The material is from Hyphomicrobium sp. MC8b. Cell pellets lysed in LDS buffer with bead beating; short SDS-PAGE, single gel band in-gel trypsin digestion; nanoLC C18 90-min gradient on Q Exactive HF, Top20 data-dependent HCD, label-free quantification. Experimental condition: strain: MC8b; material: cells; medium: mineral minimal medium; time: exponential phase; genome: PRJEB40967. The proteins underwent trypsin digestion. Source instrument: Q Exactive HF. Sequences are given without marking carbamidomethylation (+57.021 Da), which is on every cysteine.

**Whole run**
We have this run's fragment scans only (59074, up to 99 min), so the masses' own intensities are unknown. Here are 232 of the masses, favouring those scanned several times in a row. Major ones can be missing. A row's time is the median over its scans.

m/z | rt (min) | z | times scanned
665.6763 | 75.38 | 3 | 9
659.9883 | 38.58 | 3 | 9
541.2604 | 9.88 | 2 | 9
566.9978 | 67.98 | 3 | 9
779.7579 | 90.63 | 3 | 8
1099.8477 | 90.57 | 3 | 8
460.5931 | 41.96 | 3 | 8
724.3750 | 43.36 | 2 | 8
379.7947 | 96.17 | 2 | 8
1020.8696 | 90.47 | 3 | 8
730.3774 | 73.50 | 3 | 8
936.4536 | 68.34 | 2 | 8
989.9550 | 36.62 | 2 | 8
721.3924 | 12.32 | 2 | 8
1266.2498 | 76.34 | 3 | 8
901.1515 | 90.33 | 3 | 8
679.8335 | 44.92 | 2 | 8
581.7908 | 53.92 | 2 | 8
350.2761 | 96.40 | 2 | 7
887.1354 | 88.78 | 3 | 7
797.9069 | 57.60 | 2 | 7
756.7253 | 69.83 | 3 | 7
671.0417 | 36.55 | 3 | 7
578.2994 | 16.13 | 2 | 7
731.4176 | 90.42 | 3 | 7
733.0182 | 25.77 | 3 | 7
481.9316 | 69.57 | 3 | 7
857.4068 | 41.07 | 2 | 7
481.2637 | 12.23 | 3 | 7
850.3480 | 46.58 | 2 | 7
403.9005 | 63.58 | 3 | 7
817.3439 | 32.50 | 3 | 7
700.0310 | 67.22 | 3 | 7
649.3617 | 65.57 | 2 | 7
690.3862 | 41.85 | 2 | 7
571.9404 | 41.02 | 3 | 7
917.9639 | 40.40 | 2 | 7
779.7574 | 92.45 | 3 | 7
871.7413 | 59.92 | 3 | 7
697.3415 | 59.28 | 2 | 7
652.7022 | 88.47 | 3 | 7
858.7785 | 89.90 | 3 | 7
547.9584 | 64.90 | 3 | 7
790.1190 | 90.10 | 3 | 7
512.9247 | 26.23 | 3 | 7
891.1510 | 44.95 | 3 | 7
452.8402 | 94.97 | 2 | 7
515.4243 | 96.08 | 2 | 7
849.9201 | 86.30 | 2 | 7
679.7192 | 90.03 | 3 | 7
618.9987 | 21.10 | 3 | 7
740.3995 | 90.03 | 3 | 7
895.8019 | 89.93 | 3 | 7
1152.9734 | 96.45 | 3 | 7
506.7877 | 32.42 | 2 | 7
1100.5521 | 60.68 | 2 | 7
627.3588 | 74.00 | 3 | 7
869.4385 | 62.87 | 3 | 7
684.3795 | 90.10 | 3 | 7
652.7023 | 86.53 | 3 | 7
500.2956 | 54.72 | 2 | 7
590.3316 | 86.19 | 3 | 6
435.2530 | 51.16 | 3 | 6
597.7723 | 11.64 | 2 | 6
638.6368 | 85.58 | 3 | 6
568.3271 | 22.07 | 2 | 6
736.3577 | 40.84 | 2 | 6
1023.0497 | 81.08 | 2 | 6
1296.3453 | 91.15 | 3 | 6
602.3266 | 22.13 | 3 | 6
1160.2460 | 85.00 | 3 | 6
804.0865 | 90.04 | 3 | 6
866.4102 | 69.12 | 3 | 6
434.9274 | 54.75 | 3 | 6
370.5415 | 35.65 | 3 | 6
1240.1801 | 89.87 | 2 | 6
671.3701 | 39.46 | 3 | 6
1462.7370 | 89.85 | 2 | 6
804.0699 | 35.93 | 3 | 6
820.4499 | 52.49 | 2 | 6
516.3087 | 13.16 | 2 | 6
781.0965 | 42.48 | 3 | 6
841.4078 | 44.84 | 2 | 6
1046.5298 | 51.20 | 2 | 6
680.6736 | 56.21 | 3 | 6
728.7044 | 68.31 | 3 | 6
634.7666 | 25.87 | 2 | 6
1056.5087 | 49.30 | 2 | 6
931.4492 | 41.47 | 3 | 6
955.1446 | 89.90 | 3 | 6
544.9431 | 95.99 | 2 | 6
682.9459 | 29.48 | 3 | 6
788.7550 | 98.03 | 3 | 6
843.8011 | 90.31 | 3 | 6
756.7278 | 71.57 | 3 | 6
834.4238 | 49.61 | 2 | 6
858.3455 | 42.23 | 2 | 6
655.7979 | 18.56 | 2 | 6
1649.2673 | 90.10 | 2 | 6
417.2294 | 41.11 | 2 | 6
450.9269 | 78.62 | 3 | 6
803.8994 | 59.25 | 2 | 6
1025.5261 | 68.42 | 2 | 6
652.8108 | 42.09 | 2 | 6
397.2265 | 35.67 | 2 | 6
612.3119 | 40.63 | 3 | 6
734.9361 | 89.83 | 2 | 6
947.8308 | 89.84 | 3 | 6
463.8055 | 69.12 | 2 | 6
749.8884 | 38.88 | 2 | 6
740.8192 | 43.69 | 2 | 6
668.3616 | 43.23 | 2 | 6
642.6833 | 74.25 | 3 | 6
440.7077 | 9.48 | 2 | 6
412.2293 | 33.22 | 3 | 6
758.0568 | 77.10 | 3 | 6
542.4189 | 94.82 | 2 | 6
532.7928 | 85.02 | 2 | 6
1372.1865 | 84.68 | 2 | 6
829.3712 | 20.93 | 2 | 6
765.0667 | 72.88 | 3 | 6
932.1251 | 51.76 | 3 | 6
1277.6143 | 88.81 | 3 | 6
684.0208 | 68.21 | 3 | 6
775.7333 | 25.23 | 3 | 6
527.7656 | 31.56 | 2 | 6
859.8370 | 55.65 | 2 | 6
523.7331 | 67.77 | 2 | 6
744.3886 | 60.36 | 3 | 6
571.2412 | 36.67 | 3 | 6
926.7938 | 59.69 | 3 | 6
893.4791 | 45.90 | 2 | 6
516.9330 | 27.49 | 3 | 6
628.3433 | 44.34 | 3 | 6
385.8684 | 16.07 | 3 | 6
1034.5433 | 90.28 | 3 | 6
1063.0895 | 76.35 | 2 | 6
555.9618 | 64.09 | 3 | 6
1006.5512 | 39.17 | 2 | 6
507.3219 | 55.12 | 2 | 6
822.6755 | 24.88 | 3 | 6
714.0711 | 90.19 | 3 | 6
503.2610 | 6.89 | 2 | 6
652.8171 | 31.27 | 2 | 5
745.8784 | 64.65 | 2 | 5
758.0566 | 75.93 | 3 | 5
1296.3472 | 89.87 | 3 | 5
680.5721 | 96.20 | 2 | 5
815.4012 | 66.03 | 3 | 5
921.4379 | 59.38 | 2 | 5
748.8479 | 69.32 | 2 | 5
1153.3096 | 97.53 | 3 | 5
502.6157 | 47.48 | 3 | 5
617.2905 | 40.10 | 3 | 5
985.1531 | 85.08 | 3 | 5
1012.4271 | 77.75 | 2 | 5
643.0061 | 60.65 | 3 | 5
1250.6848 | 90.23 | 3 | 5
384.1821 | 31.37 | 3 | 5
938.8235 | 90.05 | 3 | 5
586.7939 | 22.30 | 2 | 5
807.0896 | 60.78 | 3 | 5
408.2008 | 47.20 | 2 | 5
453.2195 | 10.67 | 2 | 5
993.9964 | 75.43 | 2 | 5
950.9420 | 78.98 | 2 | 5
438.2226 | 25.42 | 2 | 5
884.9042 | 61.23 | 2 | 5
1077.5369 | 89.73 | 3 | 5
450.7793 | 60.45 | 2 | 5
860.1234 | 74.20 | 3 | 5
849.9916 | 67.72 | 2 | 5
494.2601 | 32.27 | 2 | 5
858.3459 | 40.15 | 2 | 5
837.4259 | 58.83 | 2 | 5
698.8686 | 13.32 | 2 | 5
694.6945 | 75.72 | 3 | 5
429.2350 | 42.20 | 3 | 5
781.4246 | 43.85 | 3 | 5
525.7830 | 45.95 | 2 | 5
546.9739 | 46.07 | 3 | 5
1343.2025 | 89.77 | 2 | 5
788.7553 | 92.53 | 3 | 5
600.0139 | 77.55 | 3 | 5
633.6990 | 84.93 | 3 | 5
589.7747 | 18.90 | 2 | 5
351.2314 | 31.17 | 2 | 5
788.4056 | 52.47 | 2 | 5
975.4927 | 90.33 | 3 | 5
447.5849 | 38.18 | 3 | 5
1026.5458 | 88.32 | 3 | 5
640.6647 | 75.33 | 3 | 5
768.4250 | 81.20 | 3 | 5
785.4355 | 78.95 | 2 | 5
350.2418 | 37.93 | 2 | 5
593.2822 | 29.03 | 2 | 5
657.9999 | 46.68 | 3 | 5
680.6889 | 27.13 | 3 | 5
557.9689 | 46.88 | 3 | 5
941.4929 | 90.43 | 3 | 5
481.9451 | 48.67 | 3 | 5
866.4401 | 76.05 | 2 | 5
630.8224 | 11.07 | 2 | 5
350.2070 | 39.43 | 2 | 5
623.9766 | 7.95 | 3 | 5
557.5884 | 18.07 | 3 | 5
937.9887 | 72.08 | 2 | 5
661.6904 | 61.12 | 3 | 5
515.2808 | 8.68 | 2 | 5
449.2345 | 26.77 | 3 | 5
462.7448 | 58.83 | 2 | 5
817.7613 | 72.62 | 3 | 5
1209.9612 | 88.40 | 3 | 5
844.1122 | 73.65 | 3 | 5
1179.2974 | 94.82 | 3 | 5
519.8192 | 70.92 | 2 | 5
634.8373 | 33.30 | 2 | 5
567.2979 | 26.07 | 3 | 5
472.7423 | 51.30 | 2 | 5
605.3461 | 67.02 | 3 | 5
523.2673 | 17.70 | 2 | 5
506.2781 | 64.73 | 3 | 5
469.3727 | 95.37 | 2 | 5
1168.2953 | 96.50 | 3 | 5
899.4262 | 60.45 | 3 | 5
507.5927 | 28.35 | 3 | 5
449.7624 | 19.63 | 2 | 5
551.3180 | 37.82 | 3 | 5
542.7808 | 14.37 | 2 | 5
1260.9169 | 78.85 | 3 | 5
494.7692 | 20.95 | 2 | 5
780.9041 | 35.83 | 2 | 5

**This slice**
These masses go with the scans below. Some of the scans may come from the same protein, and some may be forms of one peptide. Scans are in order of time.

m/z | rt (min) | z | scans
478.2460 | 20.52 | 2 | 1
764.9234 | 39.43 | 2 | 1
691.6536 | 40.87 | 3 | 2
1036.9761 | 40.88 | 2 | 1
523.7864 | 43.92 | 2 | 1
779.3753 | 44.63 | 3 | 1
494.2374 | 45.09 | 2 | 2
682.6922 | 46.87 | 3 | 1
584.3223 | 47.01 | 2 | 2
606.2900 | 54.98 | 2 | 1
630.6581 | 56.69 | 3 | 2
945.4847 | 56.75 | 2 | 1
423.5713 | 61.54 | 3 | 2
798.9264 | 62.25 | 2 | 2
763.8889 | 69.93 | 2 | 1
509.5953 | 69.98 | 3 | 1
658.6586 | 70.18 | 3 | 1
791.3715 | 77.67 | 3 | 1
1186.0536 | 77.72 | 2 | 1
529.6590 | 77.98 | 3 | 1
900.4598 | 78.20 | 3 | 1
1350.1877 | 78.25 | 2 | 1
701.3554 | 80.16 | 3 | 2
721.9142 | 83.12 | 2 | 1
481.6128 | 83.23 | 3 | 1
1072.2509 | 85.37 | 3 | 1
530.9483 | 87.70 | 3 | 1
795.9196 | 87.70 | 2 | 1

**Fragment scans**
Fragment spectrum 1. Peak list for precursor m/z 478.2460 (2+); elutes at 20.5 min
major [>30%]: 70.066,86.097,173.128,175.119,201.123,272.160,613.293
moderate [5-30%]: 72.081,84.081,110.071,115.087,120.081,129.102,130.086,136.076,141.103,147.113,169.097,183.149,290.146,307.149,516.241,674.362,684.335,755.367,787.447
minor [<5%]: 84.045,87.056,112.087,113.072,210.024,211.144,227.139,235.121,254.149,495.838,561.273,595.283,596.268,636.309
Best candidate: SLAAPPEDR
Posterior probability: 99%
Identified fragments:
175.119 y(1)
290.146 y(2)
516.241 y(4)
613.293 y(5)
307.149 y(5) 2+
684.335 y(6)
755.367 y(7)
201.123 b(2)
272.160 b(3)
595.283 y(5)-H2O
596.268 y(5)-NH3
254.149 b(3)-H2O
173.128 a(2)
141.103 AP-CO internal
169.097 AP internal
70.066 Imm-P
84.045 Imm-E-H2O
86.097 Imm-L/I
112.087 Imm-R-NH3

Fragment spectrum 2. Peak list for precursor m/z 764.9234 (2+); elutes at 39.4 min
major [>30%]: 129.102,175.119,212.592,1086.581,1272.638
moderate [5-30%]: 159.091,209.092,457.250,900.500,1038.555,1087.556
Best candidate: KKWGEAQVQIWR
Posterior probability: 90%
Identified fragments:
175.119 y(1)
900.500 y(7)
1086.581 y(9)
1272.638 y(10)
457.250 y(3)-NH3
1038.555 b(9)-NH3
159.091 Imm-W

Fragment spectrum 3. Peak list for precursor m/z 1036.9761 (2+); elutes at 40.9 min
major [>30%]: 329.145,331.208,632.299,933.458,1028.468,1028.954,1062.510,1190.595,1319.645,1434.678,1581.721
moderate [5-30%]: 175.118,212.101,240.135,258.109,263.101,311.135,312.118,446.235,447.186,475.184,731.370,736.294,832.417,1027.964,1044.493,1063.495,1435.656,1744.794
Best candidate: QEAYFDEKETTVGEDGVR
Posterior probability: 99%
Identified fragments:
175.118 y(1)
331.208 y(3)
446.235 y(4)
632.299 y(6)
731.370 y(7)
832.417 y(8)
933.458 y(9)
1062.510 y(10)
1190.595 y(11)
1319.645 y(12)
1434.678 y(13)
1581.721 y(14)
1744.794 y(15)
258.109 b(2)
329.145 b(3)
1044.493 y(10)-H2O
311.135 b(3)-H2O
312.118 b(3)-NH3
475.184 b(4)-NH3
736.294 b(6)-H2O
1027.964 parent-H2O 2+
1028.468 parent-NH3 2+
263.101 FD internal

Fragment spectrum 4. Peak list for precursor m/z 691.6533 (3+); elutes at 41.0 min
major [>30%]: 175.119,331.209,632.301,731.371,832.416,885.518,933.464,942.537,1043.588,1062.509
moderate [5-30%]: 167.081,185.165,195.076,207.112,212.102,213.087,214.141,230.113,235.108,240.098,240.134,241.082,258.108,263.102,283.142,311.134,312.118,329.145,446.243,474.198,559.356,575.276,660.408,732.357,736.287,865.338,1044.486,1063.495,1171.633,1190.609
The same neutral mass as scan 3, at another charge and at about the same time. Shared peaks include that scan's y(1), y(3), y(6), y(7), y(8), y(9), y(10) and y(11).
Best candidate: QEAYFDEKETTVGEDGVR
Posterior probability: 99%
Identified fragments:
175.119 y(1)
331.209 y(3)
575.276 y(5)
632.301 y(6)
731.371 y(7)
832.416 y(8)
933.464 y(9)
1062.509 y(10)
1190.609 y(11)
258.108 b(2)
329.145 b(3)
1044.486 y(10)-H2O
240.098 b(2)-H2O
241.082 b(2)-NH3
311.134 b(3)-H2O
312.118 b(3)-NH3
474.198 b(4)-H2O
736.287 b(6)-H2O
865.338 b(7)-H2O
230.113 a(2)
207.112 AY-CO internal
235.108 AY internal
263.102 FD internal

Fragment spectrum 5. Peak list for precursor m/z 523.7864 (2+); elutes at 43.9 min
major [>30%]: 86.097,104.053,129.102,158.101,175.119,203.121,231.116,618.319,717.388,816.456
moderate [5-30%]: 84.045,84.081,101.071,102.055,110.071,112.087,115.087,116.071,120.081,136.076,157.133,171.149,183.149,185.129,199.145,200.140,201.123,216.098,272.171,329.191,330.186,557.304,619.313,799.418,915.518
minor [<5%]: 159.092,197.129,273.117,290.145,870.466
Best candidate: MVVVSQLDR
Posterior probability: 99%
Identified fragments:
175.119 y(1)
290.145 y(2)
618.319 y(5)
717.388 y(6)
816.456 y(7)
915.518 y(8)
231.116 b(2)
330.186 b(3)
273.117 y(2)-NH3
203.121 a(2)
171.149 VV-CO internal
199.145 VV internal
216.098 SQ internal
84.045 Imm-Q-NH3
86.097 Imm-L/I
101.071 Imm-Q
104.053 Imm-M
112.087 Imm-R-NH3

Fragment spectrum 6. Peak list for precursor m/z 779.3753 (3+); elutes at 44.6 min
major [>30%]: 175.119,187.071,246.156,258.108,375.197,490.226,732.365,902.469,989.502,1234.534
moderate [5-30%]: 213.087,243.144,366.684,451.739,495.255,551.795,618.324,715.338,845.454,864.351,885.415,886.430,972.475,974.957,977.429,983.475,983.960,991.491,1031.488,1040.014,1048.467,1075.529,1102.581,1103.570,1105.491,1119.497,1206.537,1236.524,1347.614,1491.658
Best candidate: DAALNERDYGELSGLNKDEAR
Posterior probability: 99%
Identified fragments:
175.119 y(1)
246.156 y(2)
375.197 y(3)
490.226 y(4)
618.324 y(5)
732.365 y(6)
366.684 y(6) 2+
845.454 y(7)
902.469 y(8)
451.739 y(8) 2+
989.502 y(9)
495.255 y(9) 2+
1102.581 y(10)
551.795 y(10) 2+
983.475 y(17) 2+
1040.014 y(18) 2+
1075.529 y(19) 2+
187.071 b(2)
258.108 b(3)
885.415 b(8)
1048.467 b(9)
1105.491 b(10)
1234.534 b(11)
1347.614 b(12)
1491.658 b(14)
715.338 y(6)-NH3
972.475 y(9)-NH3
974.957 y(17)-NH3 2+
1031.488 y(18)-NH3 2+
1206.537 a(11)
243.144 NK internal

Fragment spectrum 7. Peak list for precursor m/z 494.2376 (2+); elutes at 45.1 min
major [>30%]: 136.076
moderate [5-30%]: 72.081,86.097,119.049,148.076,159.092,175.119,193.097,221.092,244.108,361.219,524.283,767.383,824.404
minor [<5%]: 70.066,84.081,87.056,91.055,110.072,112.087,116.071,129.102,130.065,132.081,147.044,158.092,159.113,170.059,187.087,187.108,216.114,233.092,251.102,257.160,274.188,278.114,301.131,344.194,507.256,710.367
Best candidate: YGGWYSVR
Posterior probability: 99%
Identified fragments:
175.119 y(1)
274.188 y(2)
361.219 y(3)
524.283 y(4)
710.367 y(5)
767.383 y(6)
824.404 y(7)
221.092 b(2)
278.114 b(3)
158.092 y(1)-NH3
257.160 y(2)-NH3
344.194 y(3)-NH3
507.256 y(4)-NH3
193.097 a(2)
159.113 SV-CO internal
187.108 SV internal
216.114 GW-CO internal
233.092 YS-H2O internal
244.108 GW internal
251.102 YS internal
301.131 GGW internal
72.081 Imm-V
112.087 Imm-R-NH3
136.076 Imm-Y
159.092 Imm-W

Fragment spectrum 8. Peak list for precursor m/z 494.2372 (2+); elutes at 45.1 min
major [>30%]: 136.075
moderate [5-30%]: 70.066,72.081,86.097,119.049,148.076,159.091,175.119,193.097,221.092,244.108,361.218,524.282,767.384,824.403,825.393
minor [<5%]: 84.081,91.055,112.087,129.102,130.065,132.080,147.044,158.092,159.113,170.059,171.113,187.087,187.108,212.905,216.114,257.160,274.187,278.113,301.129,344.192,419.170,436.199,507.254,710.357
Same precursor as scan 7 and at about the same time. Shared peaks include that scan's b(3), y(1), y(2), y(3), y(4), y(5), y(6) and y(7).
Best candidate: YGGWYSVR
Posterior probability: 99%
Identified fragments:
175.119 y(1)
274.187 y(2)
361.218 y(3)
524.282 y(4)
710.357 y(5)
767.384 y(6)
824.403 y(7)
221.092 b(2)
278.113 b(3)
158.092 y(1)-NH3
257.160 y(2)-NH3
344.192 y(3)-NH3
507.254 y(4)-NH3
193.097 a(2)
159.113 SV-CO internal
187.108 SV internal
216.114 GW-CO internal
244.108 GW internal
301.129 GGW internal
72.081 Imm-V
112.087 Imm-R-NH3
136.075 Imm-Y
159.091 Imm-W

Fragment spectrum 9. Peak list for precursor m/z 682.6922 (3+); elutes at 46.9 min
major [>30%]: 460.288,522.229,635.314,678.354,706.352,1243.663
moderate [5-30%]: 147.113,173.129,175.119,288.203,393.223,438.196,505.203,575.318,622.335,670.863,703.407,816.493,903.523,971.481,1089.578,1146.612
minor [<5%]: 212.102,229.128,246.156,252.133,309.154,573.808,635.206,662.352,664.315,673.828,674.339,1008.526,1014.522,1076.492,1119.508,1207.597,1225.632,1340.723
Best candidate: RSYDIAPPGGESLKDTLAR
Posterior probability: 99%
Identified fragments:
175.119 y(1)
246.156 y(2)
460.288 y(4)
575.318 y(5)
703.407 y(6)
816.493 y(7)
903.523 y(8)
1146.612 y(11)
573.808 y(11) 2+
1243.663 y(12)
622.335 y(12) 2+
1340.723 y(13)
670.863 y(13) 2+
522.229 b(4)
635.314 b(5)
706.352 b(6)
229.128 y(2)-NH3
662.352 y(13)-NH3 2+
505.203 b(4)-NH3
309.154 b(5)-H2O 2+
678.354 a(6)
212.102 PGG internal
252.133 PPG internal
438.196 PPGGE internal

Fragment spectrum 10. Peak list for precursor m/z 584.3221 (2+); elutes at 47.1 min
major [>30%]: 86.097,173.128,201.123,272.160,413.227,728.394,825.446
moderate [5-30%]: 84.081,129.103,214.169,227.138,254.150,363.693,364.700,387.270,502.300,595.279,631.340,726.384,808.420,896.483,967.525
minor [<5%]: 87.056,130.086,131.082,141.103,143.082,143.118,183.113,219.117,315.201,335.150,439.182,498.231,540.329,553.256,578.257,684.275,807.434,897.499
Against scan 1, this peptide measures about 212.15 Da heavier. Shared peaks include scan 1's b(2) and b(3). Moved by the same mass, divided by the ion's charge: that scan's y(1) to 387.270 (y(3) here), y(2) to 502.300 (y(4) here), y(4) to 728.394 (y(6) here), y(5) to 825.446 (y(7) here), y(5) 2+ to 413.227 (y(7) 2+ here).
Best candidate: SLAAPPEDRIV
Posterior probability: 99%
Identified fragments:
387.270 y(3)
502.300 y(4)
631.340 y(5)
728.394 y(6)
364.700 y(6) 2+
825.446 y(7)
413.227 y(7) 2+
896.483 y(8)
967.525 y(9)
201.123 b(2)
272.160 b(3)
807.434 y(7)-H2O
808.420 y(7)-NH3
183.113 b(2)-H2O
254.150 b(3)-H2O
173.128 a(2)
143.082 AA internal
439.182 PPED internal
498.231 PEDR internal
595.279 PPEDR internal
86.097 Imm-L/I

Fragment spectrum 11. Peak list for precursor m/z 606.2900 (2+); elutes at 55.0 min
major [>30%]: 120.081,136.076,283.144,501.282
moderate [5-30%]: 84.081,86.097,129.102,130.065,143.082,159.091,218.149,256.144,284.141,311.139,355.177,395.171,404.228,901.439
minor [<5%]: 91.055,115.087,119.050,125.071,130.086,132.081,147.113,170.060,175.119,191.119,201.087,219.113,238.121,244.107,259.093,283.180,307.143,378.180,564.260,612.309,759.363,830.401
Best candidate: YFAAEEPWAK
Posterior probability: 99%
Identified fragments:
147.113 y(1)
218.149 y(2)
404.228 y(3)
501.282 y(4)
759.363 y(6)
830.401 y(7)
901.439 y(8)
311.139 b(2)
129.102 y(1)-H2O
130.086 y(1)-NH3
612.309 y(5)-H2O
283.144 a(2)
115.087 AA-CO internal
143.082 AA internal
191.119 FA-CO internal
201.087 AE internal
219.113 FA internal
259.093 EE internal
355.177 PWA internal
84.081 Imm-K-NH3
120.081 Imm-F
136.076 Imm-Y
159.091 Imm-W

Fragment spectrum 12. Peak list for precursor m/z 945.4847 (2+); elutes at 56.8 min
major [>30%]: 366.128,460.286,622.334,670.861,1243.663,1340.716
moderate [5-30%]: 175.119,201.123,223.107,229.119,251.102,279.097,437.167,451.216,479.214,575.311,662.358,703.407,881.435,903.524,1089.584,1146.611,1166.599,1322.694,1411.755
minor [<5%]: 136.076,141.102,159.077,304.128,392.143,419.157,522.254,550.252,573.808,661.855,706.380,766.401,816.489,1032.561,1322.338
Against scan 9, the neutral mass is about 156.10 Da lighter. Shared peaks include scan 9's y(7), y(8), y(11), y(11) 2+, y(12), y(12) 2+, y(13) and y(13) 2+. Moved by the same mass: scan 9's b(4) to 366.128 (b(3) here), b(5) to 479.214 (b(4) here), b(6) to 550.252 (b(5) here).
Best candidate: SYDIAPPGGESLKDTLAR
Posterior probability: 99%
Identified fragments:
175.119 y(1)
460.286 y(4)
575.311 y(5)
703.407 y(6)
816.489 y(7)
903.524 y(8)
1032.561 y(9)
1089.584 y(10)
1146.611 y(11)
573.808 y(11) 2+
1243.663 y(12)
622.334 y(12) 2+
1340.716 y(13)
670.861 y(13) 2+
1411.755 y(14)
706.380 y(14) 2+
251.102 b(2)
366.128 b(3)
479.214 b(4)
550.252 b(5)
1322.694 y(13)-H2O
661.855 y(13)-H2O 2+
223.107 a(2)
451.216 a(4)
522.254 a(5)
201.123 SL internal
229.119 DI internal
279.097 YD internal
136.076 Imm-Y

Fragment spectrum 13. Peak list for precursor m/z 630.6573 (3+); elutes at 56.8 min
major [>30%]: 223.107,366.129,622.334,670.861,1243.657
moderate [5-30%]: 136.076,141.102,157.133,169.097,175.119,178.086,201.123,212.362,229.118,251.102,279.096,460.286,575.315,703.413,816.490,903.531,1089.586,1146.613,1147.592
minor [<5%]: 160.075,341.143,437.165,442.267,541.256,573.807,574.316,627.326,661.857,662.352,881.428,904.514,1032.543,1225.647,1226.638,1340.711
Same neutral mass as scan 12, at another charge and at about the same time. Shared peaks include that scan's y(8), y(10), y(11), y(11) 2+, y(12), y(12) 2+, y(13) and y(13) 2+.
Best candidate: SYDIAPPGGESLKDTLAR
Posterior probability: 99%
Identified fragments:
175.119 y(1)
460.286 y(4)
575.315 y(5)
703.413 y(6)
816.490 y(7)
903.531 y(8)
1089.586 y(10)
1146.613 y(11)
573.807 y(11) 2+
1243.657 y(12)
622.334 y(12) 2+
1340.711 y(13)
670.861 y(13) 2+
251.102 b(2)
366.129 b(3)
1225.647 y(12)-H2O
1226.638 y(12)-NH3
661.857 y(13)-H2O 2+
662.352 y(13)-NH3 2+
223.107 a(2)
141.102 AP-CO internal
169.097 AP internal
201.123 SL internal
229.118 DI internal
279.096 YD internal
341.143 PGGE internal
541.256 PGGESL internal
136.076 Imm-Y

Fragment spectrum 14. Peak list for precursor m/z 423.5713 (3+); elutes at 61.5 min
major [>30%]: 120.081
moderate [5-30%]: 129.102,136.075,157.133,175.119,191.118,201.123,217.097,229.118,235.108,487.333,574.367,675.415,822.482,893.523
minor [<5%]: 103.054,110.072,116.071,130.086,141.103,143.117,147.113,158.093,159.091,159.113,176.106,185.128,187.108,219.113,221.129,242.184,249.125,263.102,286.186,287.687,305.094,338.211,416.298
Best candidate: FDIAFTSALKR
Posterior probability: 99%
Identified fragments:
175.119 y(1)
416.298 y(3)
487.333 y(4)
574.367 y(5)
287.687 y(5) 2+
675.415 y(6)
338.211 y(6) 2+
822.482 y(7)
893.523 y(8)
263.102 b(2)
158.093 y(1)-NH3
286.186 y(2)-NH3
235.108 a(2)
157.133 IA-CO internal
185.128 IA internal
191.118 AF-CO internal
201.123 DI-CO internal
219.113 AF internal
221.129 FT-CO internal
229.118 DI internal
242.184 LK internal
249.125 FT internal
120.081 Imm-F

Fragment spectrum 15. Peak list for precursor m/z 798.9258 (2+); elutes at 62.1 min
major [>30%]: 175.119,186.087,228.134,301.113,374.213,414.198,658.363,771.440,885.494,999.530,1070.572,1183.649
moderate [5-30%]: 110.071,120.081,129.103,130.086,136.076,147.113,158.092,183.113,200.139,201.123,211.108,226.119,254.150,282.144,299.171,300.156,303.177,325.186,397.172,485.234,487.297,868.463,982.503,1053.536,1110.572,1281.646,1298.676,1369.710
Best candidate: INADLANNLGNLAQR
Posterior probability: 99%
Identified fragments:
175.119 y(1)
303.177 y(2)
374.213 y(3)
487.297 y(4)
658.363 y(6)
771.440 y(7)
885.494 y(8)
999.530 y(9)
1070.572 y(10)
1183.649 y(11)
1298.676 y(12)
1369.710 y(13)
228.134 b(2)
299.171 b(3)
414.198 b(4)
158.092 y(1)-NH3
868.463 y(8)-NH3
982.503 y(9)-NH3
1053.536 y(10)-NH3
1281.646 y(12)-NH3
211.108 b(2)-NH3
282.144 b(3)-NH3
397.172 b(4)-NH3
200.139 a(2)
186.087 NA internal
300.156 ADL internal
301.113 NAD internal

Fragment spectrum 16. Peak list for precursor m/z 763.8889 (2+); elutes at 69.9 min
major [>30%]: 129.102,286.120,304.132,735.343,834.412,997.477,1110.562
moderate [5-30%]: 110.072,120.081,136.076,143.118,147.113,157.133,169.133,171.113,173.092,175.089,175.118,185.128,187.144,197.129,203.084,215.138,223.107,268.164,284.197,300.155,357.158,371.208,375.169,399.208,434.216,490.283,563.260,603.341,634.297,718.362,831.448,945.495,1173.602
Best candidate: MATILYVTAECVR
Posterior probability: 99%
Identified fragments:
175.118 y(1)
434.216 y(3)
563.260 y(4)
634.297 y(5)
735.343 y(6)
834.412 y(7)
997.477 y(8)
1110.562 y(9)
203.084 b(2)
304.132 b(3)
286.120 b(3)-H2O
399.208 b(4)-H2O
175.089 a(2)
173.092 AT internal
187.144 TI-CO internal
197.129 TI-H2O internal
215.138 TI internal
136.076 Imm-Y

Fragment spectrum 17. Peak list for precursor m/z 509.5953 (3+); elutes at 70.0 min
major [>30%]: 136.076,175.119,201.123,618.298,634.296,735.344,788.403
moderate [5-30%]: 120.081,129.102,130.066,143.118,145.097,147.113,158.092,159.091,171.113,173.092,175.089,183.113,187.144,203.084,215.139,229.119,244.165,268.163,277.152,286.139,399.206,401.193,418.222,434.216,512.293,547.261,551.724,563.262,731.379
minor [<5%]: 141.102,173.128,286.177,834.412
Same neutral mass as scan 16, at another charge and at about the same time. The peaks in common include that scan's b(2), y(1), y(3), y(4), y(5), y(6) and y(7).
Best candidate: MATILYVTAECVR
Posterior probability: 99%
Identified fragments:
175.119 y(1)
434.216 y(3)
563.262 y(4)
634.296 y(5)
735.344 y(6)
834.412 y(7)
203.084 b(2)
158.092 y(1)-NH3
399.206 b(4)-H2O
512.293 b(5)-H2O
175.089 a(2)
268.163 ATI-H2O internal
286.177 ATI internal
136.076 Imm-Y

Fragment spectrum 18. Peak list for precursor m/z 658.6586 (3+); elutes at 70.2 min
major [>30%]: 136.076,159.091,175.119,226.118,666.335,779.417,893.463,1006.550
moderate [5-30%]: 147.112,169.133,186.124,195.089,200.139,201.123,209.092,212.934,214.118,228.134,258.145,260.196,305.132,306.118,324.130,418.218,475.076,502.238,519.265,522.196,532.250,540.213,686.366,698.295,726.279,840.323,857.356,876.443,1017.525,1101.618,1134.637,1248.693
Best candidate: HGESEWNKLNLFTGWR
Posterior probability: 99%
Identified fragments:
175.119 y(1)
418.218 y(3)
519.265 y(4)
666.335 y(5)
779.417 y(6)
893.463 y(7)
1006.550 y(8)
1134.637 y(9)
1248.693 y(10)
195.089 b(2)
324.130 b(3)
540.213 b(5)
726.279 b(6)
840.323 b(7)
502.238 y(4)-NH3
876.443 y(7)-NH3
306.118 b(3)-H2O
522.196 b(5)-H2O
532.250 b(9)-H2O 2+
200.139 LN-CO internal
228.134 LN internal
159.091 Imm-W

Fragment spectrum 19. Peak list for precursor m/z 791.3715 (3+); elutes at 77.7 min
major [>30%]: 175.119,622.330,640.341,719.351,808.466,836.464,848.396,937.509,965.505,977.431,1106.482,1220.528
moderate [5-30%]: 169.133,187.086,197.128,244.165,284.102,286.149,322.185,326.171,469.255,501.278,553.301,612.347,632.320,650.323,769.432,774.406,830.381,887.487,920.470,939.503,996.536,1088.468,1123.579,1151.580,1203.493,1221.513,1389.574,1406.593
Best candidate: REPLGSPVEWNEEESYFFR with an M+1 precursor
Posterior probability: 99%
Identified fragments:
175.119 y(1)
322.185 y(2)
469.255 y(3)
632.320 y(4)
719.351 y(5)
848.396 y(6)
977.431 y(7)
1106.482 y(8)
1220.528 y(9)
1406.593 y(10)
286.149 b(2)
553.301 b(5)
640.341 b(6)
836.464 b(8)
965.505 b(9)
1151.580 b(10)
830.381 y(6)-H2O
1088.468 y(8)-H2O
1203.493 y(9)-NH3
1389.574 y(10)-NH3
622.330 b(6)-H2O
612.347 a(6)
808.466 a(8)
937.509 a(9)
169.133 PV-CO internal
197.128 PV internal
326.171 PVE internal

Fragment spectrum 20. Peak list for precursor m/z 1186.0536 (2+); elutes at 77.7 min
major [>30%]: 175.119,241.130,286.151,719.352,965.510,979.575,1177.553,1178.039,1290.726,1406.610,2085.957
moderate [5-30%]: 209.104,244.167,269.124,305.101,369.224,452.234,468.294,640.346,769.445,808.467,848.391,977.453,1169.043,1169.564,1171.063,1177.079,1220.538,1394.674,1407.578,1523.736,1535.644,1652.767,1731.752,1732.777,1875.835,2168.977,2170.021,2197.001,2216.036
Best candidate: REPLGSPVEWNEEESYFFR
Posterior probability: 99%
Identified fragments:
175.119 y(1)
719.352 y(5)
848.391 y(6)
977.453 y(7)
1220.538 y(9)
1406.610 y(10)
1535.644 y(11)
1731.752 y(13)
1875.835 y(15)
2085.957 y(17)
286.151 b(2)
640.346 b(6)
965.510 b(9)
1394.674 b(12)
1523.736 b(13)
1652.767 b(14)
2197.001 b(18)
452.234 y(3)-NH3
269.124 b(2)-NH3
1177.553 parent-NH3 2+

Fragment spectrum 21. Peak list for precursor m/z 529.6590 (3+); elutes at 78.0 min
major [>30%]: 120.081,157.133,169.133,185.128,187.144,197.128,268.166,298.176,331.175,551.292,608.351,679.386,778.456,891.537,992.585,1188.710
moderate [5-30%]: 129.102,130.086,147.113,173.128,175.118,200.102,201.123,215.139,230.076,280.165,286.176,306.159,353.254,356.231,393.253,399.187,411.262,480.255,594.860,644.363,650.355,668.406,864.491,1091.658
Best candidate: none found

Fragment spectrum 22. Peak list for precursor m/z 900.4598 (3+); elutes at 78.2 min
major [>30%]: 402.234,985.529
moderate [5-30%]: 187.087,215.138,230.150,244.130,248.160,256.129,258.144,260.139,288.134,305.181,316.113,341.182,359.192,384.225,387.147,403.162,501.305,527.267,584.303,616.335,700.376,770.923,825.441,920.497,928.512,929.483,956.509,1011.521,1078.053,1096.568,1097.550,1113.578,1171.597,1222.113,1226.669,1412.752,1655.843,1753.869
Best candidate: SGITWDEASLDKWLQGPAKDVPGTK
Posterior probability: 90%
Identified fragments:
248.160 y(2)
305.181 y(3)
402.234 y(4)
501.305 y(5)
616.335 y(6)
920.497 y(17) 2+
1078.053 y(20) 2+
258.144 b(3)
359.192 b(4)
384.225 y(4)-H2O
341.182 b(4)-H2O
230.150 a(3)
215.138 IT internal
244.130 DK internal
256.129 PGT internal
260.139 TW-CO internal
288.134 TW internal
316.113 DEA internal
403.162 TWD internal

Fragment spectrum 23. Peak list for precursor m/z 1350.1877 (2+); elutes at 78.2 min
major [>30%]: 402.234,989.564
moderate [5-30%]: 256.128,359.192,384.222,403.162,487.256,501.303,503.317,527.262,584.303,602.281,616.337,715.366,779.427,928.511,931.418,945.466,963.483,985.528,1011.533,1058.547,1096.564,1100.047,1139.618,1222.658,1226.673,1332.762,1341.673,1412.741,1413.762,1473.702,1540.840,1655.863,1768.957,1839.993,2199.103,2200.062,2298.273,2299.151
Same neutral mass as scan 22, at another charge and at about the same time. Recurring here: scan 22's b(4), y(4), y(5) and y(6).
Best candidate: SGITWDEASLDKWLQGPAKDVPGTK
Posterior probability: 60%
Identified fragments:
402.234 y(4)
501.303 y(5)
616.337 y(6)
1839.993 y(17)
359.192 b(4)
1100.047 b(20) 2+
384.222 y(4)-H2O
1011.533 y(19)-H2O 2+
527.262 b(5)-H2O
1341.673 parent-NH3 2+
256.128 PGT internal
403.162 TWD internal

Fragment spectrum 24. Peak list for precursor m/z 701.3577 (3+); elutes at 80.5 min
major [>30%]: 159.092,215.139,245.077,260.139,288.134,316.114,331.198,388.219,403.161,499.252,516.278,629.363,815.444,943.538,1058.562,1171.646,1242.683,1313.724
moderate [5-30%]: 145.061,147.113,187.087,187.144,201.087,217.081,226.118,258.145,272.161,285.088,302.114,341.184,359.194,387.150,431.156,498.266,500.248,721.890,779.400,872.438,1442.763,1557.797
Against scan 22, the neutral mass is about 597.31 Da lighter. The peaks in common include that scan's b(3) and b(4). Moved by the same mass, divided by the ion's charge: that scan's y(20) 2+ to 779.400 (y(14) 2+ here).
Best candidate: SGITWDEASLDKWLQGPAK
Posterior probability: 90%
Identified fragments:
147.113 y(1)
1242.683 y(11)
1313.724 y(12)
1442.763 y(13)
721.890 y(13) 2+
1557.797 y(14)
779.400 y(14) 2+
872.438 y(15) 2+
145.061 b(2)
258.145 b(3)
359.194 b(4)
341.184 b(4)-H2O
331.198 a(4)
226.118 GPA internal
272.161 GIT internal
316.114 DEA internal
403.161 TWD internal
431.156 WDE internal
159.092 Imm-W

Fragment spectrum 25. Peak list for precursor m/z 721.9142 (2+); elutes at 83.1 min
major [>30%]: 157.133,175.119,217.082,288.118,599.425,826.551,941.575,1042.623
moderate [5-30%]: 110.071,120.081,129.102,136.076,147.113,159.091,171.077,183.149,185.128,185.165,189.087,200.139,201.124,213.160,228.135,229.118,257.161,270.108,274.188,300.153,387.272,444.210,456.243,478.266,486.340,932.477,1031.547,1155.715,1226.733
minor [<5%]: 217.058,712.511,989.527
Best candidate: TDALTDNILVLVR
Posterior probability: 99%
Identified fragments:
175.119 y(1)
274.188 y(2)
387.272 y(3)
486.340 y(4)
599.425 y(5)
712.511 y(6)
826.551 y(7)
941.575 y(8)
1042.623 y(9)
1155.715 y(10)
1226.733 y(11)
217.082 b(2)
288.118 b(3)
257.161 y(2)-NH3
270.108 b(3)-H2O
189.087 a(2)
157.133 AL-CO internal
185.128 AL internal
185.165 LV-CO internal
200.139 NI-CO internal
213.160 LV internal
228.135 NI internal
300.153 DAL internal
444.210 LTDN internal
456.243 DNIL internal

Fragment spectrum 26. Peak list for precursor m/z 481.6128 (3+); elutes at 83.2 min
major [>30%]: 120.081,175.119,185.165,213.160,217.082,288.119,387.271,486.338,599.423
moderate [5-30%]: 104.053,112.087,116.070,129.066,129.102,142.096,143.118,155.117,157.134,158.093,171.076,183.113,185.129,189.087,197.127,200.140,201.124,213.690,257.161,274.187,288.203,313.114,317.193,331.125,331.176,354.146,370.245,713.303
Same neutral mass as scan 25, at another charge and at about the same time. The peaks in common include that scan's b(2), b(3), y(1), y(2), y(3), y(4) and y(5).
Best candidate: TDALTDNILVLVR
Posterior probability: 99%
Identified fragments:
175.119 y(1)
274.187 y(2)
387.271 y(3)
486.338 y(4)
599.423 y(5)
217.082 b(2)
288.119 b(3)
158.093 y(1)-NH3
257.161 y(2)-NH3
370.245 y(3)-NH3
713.303 b(7)-H2O
189.087 a(2)
157.134 AL-CO internal
185.129 AL internal
185.165 LV-CO internal
213.160 LV internal
313.114 TDN-H2O internal
331.125 TDN internal
112.087 Imm-R-NH3

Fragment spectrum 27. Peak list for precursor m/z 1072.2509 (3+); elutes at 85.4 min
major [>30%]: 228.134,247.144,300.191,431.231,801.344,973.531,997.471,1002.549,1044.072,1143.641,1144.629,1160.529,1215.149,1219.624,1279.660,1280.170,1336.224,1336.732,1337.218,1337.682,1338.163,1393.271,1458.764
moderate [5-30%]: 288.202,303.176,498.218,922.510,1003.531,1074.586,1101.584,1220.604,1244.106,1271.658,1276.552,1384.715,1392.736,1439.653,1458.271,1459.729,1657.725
Best candidate: SLVMILENLS(+27.99)KDEILERELATGAPILYR
Posterior probability: 40%
Identified fragments:
922.510 y(16) 2+
1044.072 y(18) 2+
1101.584 y(19) 2+
1215.149 y(21) 2+
1279.660 y(22) 2+
1336.224 y(23) 2+
1392.736 y(24) 2+
1458.271 y(25) 2+
300.191 b(3)
431.231 b(4)
1280.170 y(22) 2+ 13C
1336.732 y(23) 2+ 13C
1458.764 y(25) 2+ 13C

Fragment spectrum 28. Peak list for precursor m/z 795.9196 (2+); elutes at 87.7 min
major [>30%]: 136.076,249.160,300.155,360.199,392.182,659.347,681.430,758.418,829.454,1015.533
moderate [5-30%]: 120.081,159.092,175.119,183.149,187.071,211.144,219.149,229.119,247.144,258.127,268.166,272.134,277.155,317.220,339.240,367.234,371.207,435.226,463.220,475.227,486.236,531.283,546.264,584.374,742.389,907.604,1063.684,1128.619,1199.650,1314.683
Best candidate: unknown

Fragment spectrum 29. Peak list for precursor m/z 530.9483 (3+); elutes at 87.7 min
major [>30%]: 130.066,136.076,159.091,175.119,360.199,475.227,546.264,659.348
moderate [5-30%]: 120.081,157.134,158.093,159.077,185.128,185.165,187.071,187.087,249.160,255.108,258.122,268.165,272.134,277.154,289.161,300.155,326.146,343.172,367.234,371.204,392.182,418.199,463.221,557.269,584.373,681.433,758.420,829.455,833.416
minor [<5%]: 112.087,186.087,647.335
Best candidate: unassigned

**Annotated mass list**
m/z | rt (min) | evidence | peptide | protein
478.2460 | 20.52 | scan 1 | SLAAPPEDR | gpmA
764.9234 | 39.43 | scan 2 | KKWGEAQVQIWR | a variant or close relative of gpmA
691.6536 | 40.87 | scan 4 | QEAYFDEKETTVGEDGVR | metG
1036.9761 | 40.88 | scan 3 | QEAYFDEKETTVGEDGVR | metG
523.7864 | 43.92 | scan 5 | MVVVSQLDR | Cro/C1-type HTH DNA-binding domain-containing protein (A0A1I7MZY7)
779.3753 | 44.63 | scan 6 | DAALNERDYGELSGLNKDEAR | a variant or close relative of gpmA
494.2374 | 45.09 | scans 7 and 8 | YGGWYSVR | metG
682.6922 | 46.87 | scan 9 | RSYDIAPPGGESLKDTLAR | a variant or close relative of gpmA
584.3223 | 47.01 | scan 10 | SLAAPPEDRIV | gpmA
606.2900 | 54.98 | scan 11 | YFAAEEPWAK | metG
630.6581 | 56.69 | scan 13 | SYDIAPPGGESLKDTLAR | a variant or close relative of gpmA
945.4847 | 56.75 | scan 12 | SYDIAPPGGESLKDTLAR | a variant or close relative of gpmA
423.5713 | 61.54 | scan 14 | FDIAFTSALKR | gpmA
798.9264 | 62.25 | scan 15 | INADLANNLGNLAQR | metG
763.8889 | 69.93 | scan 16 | MATILYVTAECVR | a variant or close relative of metG
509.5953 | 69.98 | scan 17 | MATILYVTAECVR | a variant or close relative of metG
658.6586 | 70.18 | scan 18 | HGESEWNKLNLFTGWR | gpmA
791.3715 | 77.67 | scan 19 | REPLGSPVEWNEEESYFFR with an M+1 precursor | metG
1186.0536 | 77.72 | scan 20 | REPLGSPVEWNEEESYFFR | metG
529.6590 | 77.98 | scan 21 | unknown | -
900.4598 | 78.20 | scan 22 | SGITWDEASLDKWLQGPAKDVPGTK | Cytochrome c (A0A1I7NVY4)
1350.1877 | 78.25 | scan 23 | SGITWDEASLDKWLQGPAKDVPGTK (uncertain) | Cytochrome c (A0A1I7NVY4), if the peptide is right
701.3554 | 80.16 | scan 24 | SGITWDEASLDKWLQGPAK | Cytochrome c (A0A1I7NVY4)
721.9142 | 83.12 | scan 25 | TDALTDNILVLVR | gpmA
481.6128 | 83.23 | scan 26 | TDALTDNILVLVR | gpmA
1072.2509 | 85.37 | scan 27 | SLVMILENLS(+27.99)KDEILERELATGAPILYR (only a guess) | gpmA, if the peptide is right
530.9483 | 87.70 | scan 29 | unknown | -
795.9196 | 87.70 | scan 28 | unknown | -

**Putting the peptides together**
- Scans 1, 2, 6, 9, 10, 12, 13, 14, 18, 25 and 26: 9 peptides of 2,3-bisphosphoglycerate-dependent phosphoglycerate mutase (gpmA, A0A1I7NSU8, Hyphomicrobium facile) or of its close relatives. Scan 27 may belong here too.
- Scans 3, 4, 7, 8, 11, 15, 16, 17, 19 and 20: 6 peptides of Methionine--tRNA ligase (metG, A0A1I7NWB5, Hyphomicrobium facile) or of its close relatives.
- Scans 22 and 24: 2 peptides of Cytochrome c (SAMN04488557_3871, A0A1I7NVY4, Hyphomicrobium facile). These scans cover residues 71-95 of its 118 residues. Scan 23 may belong here too.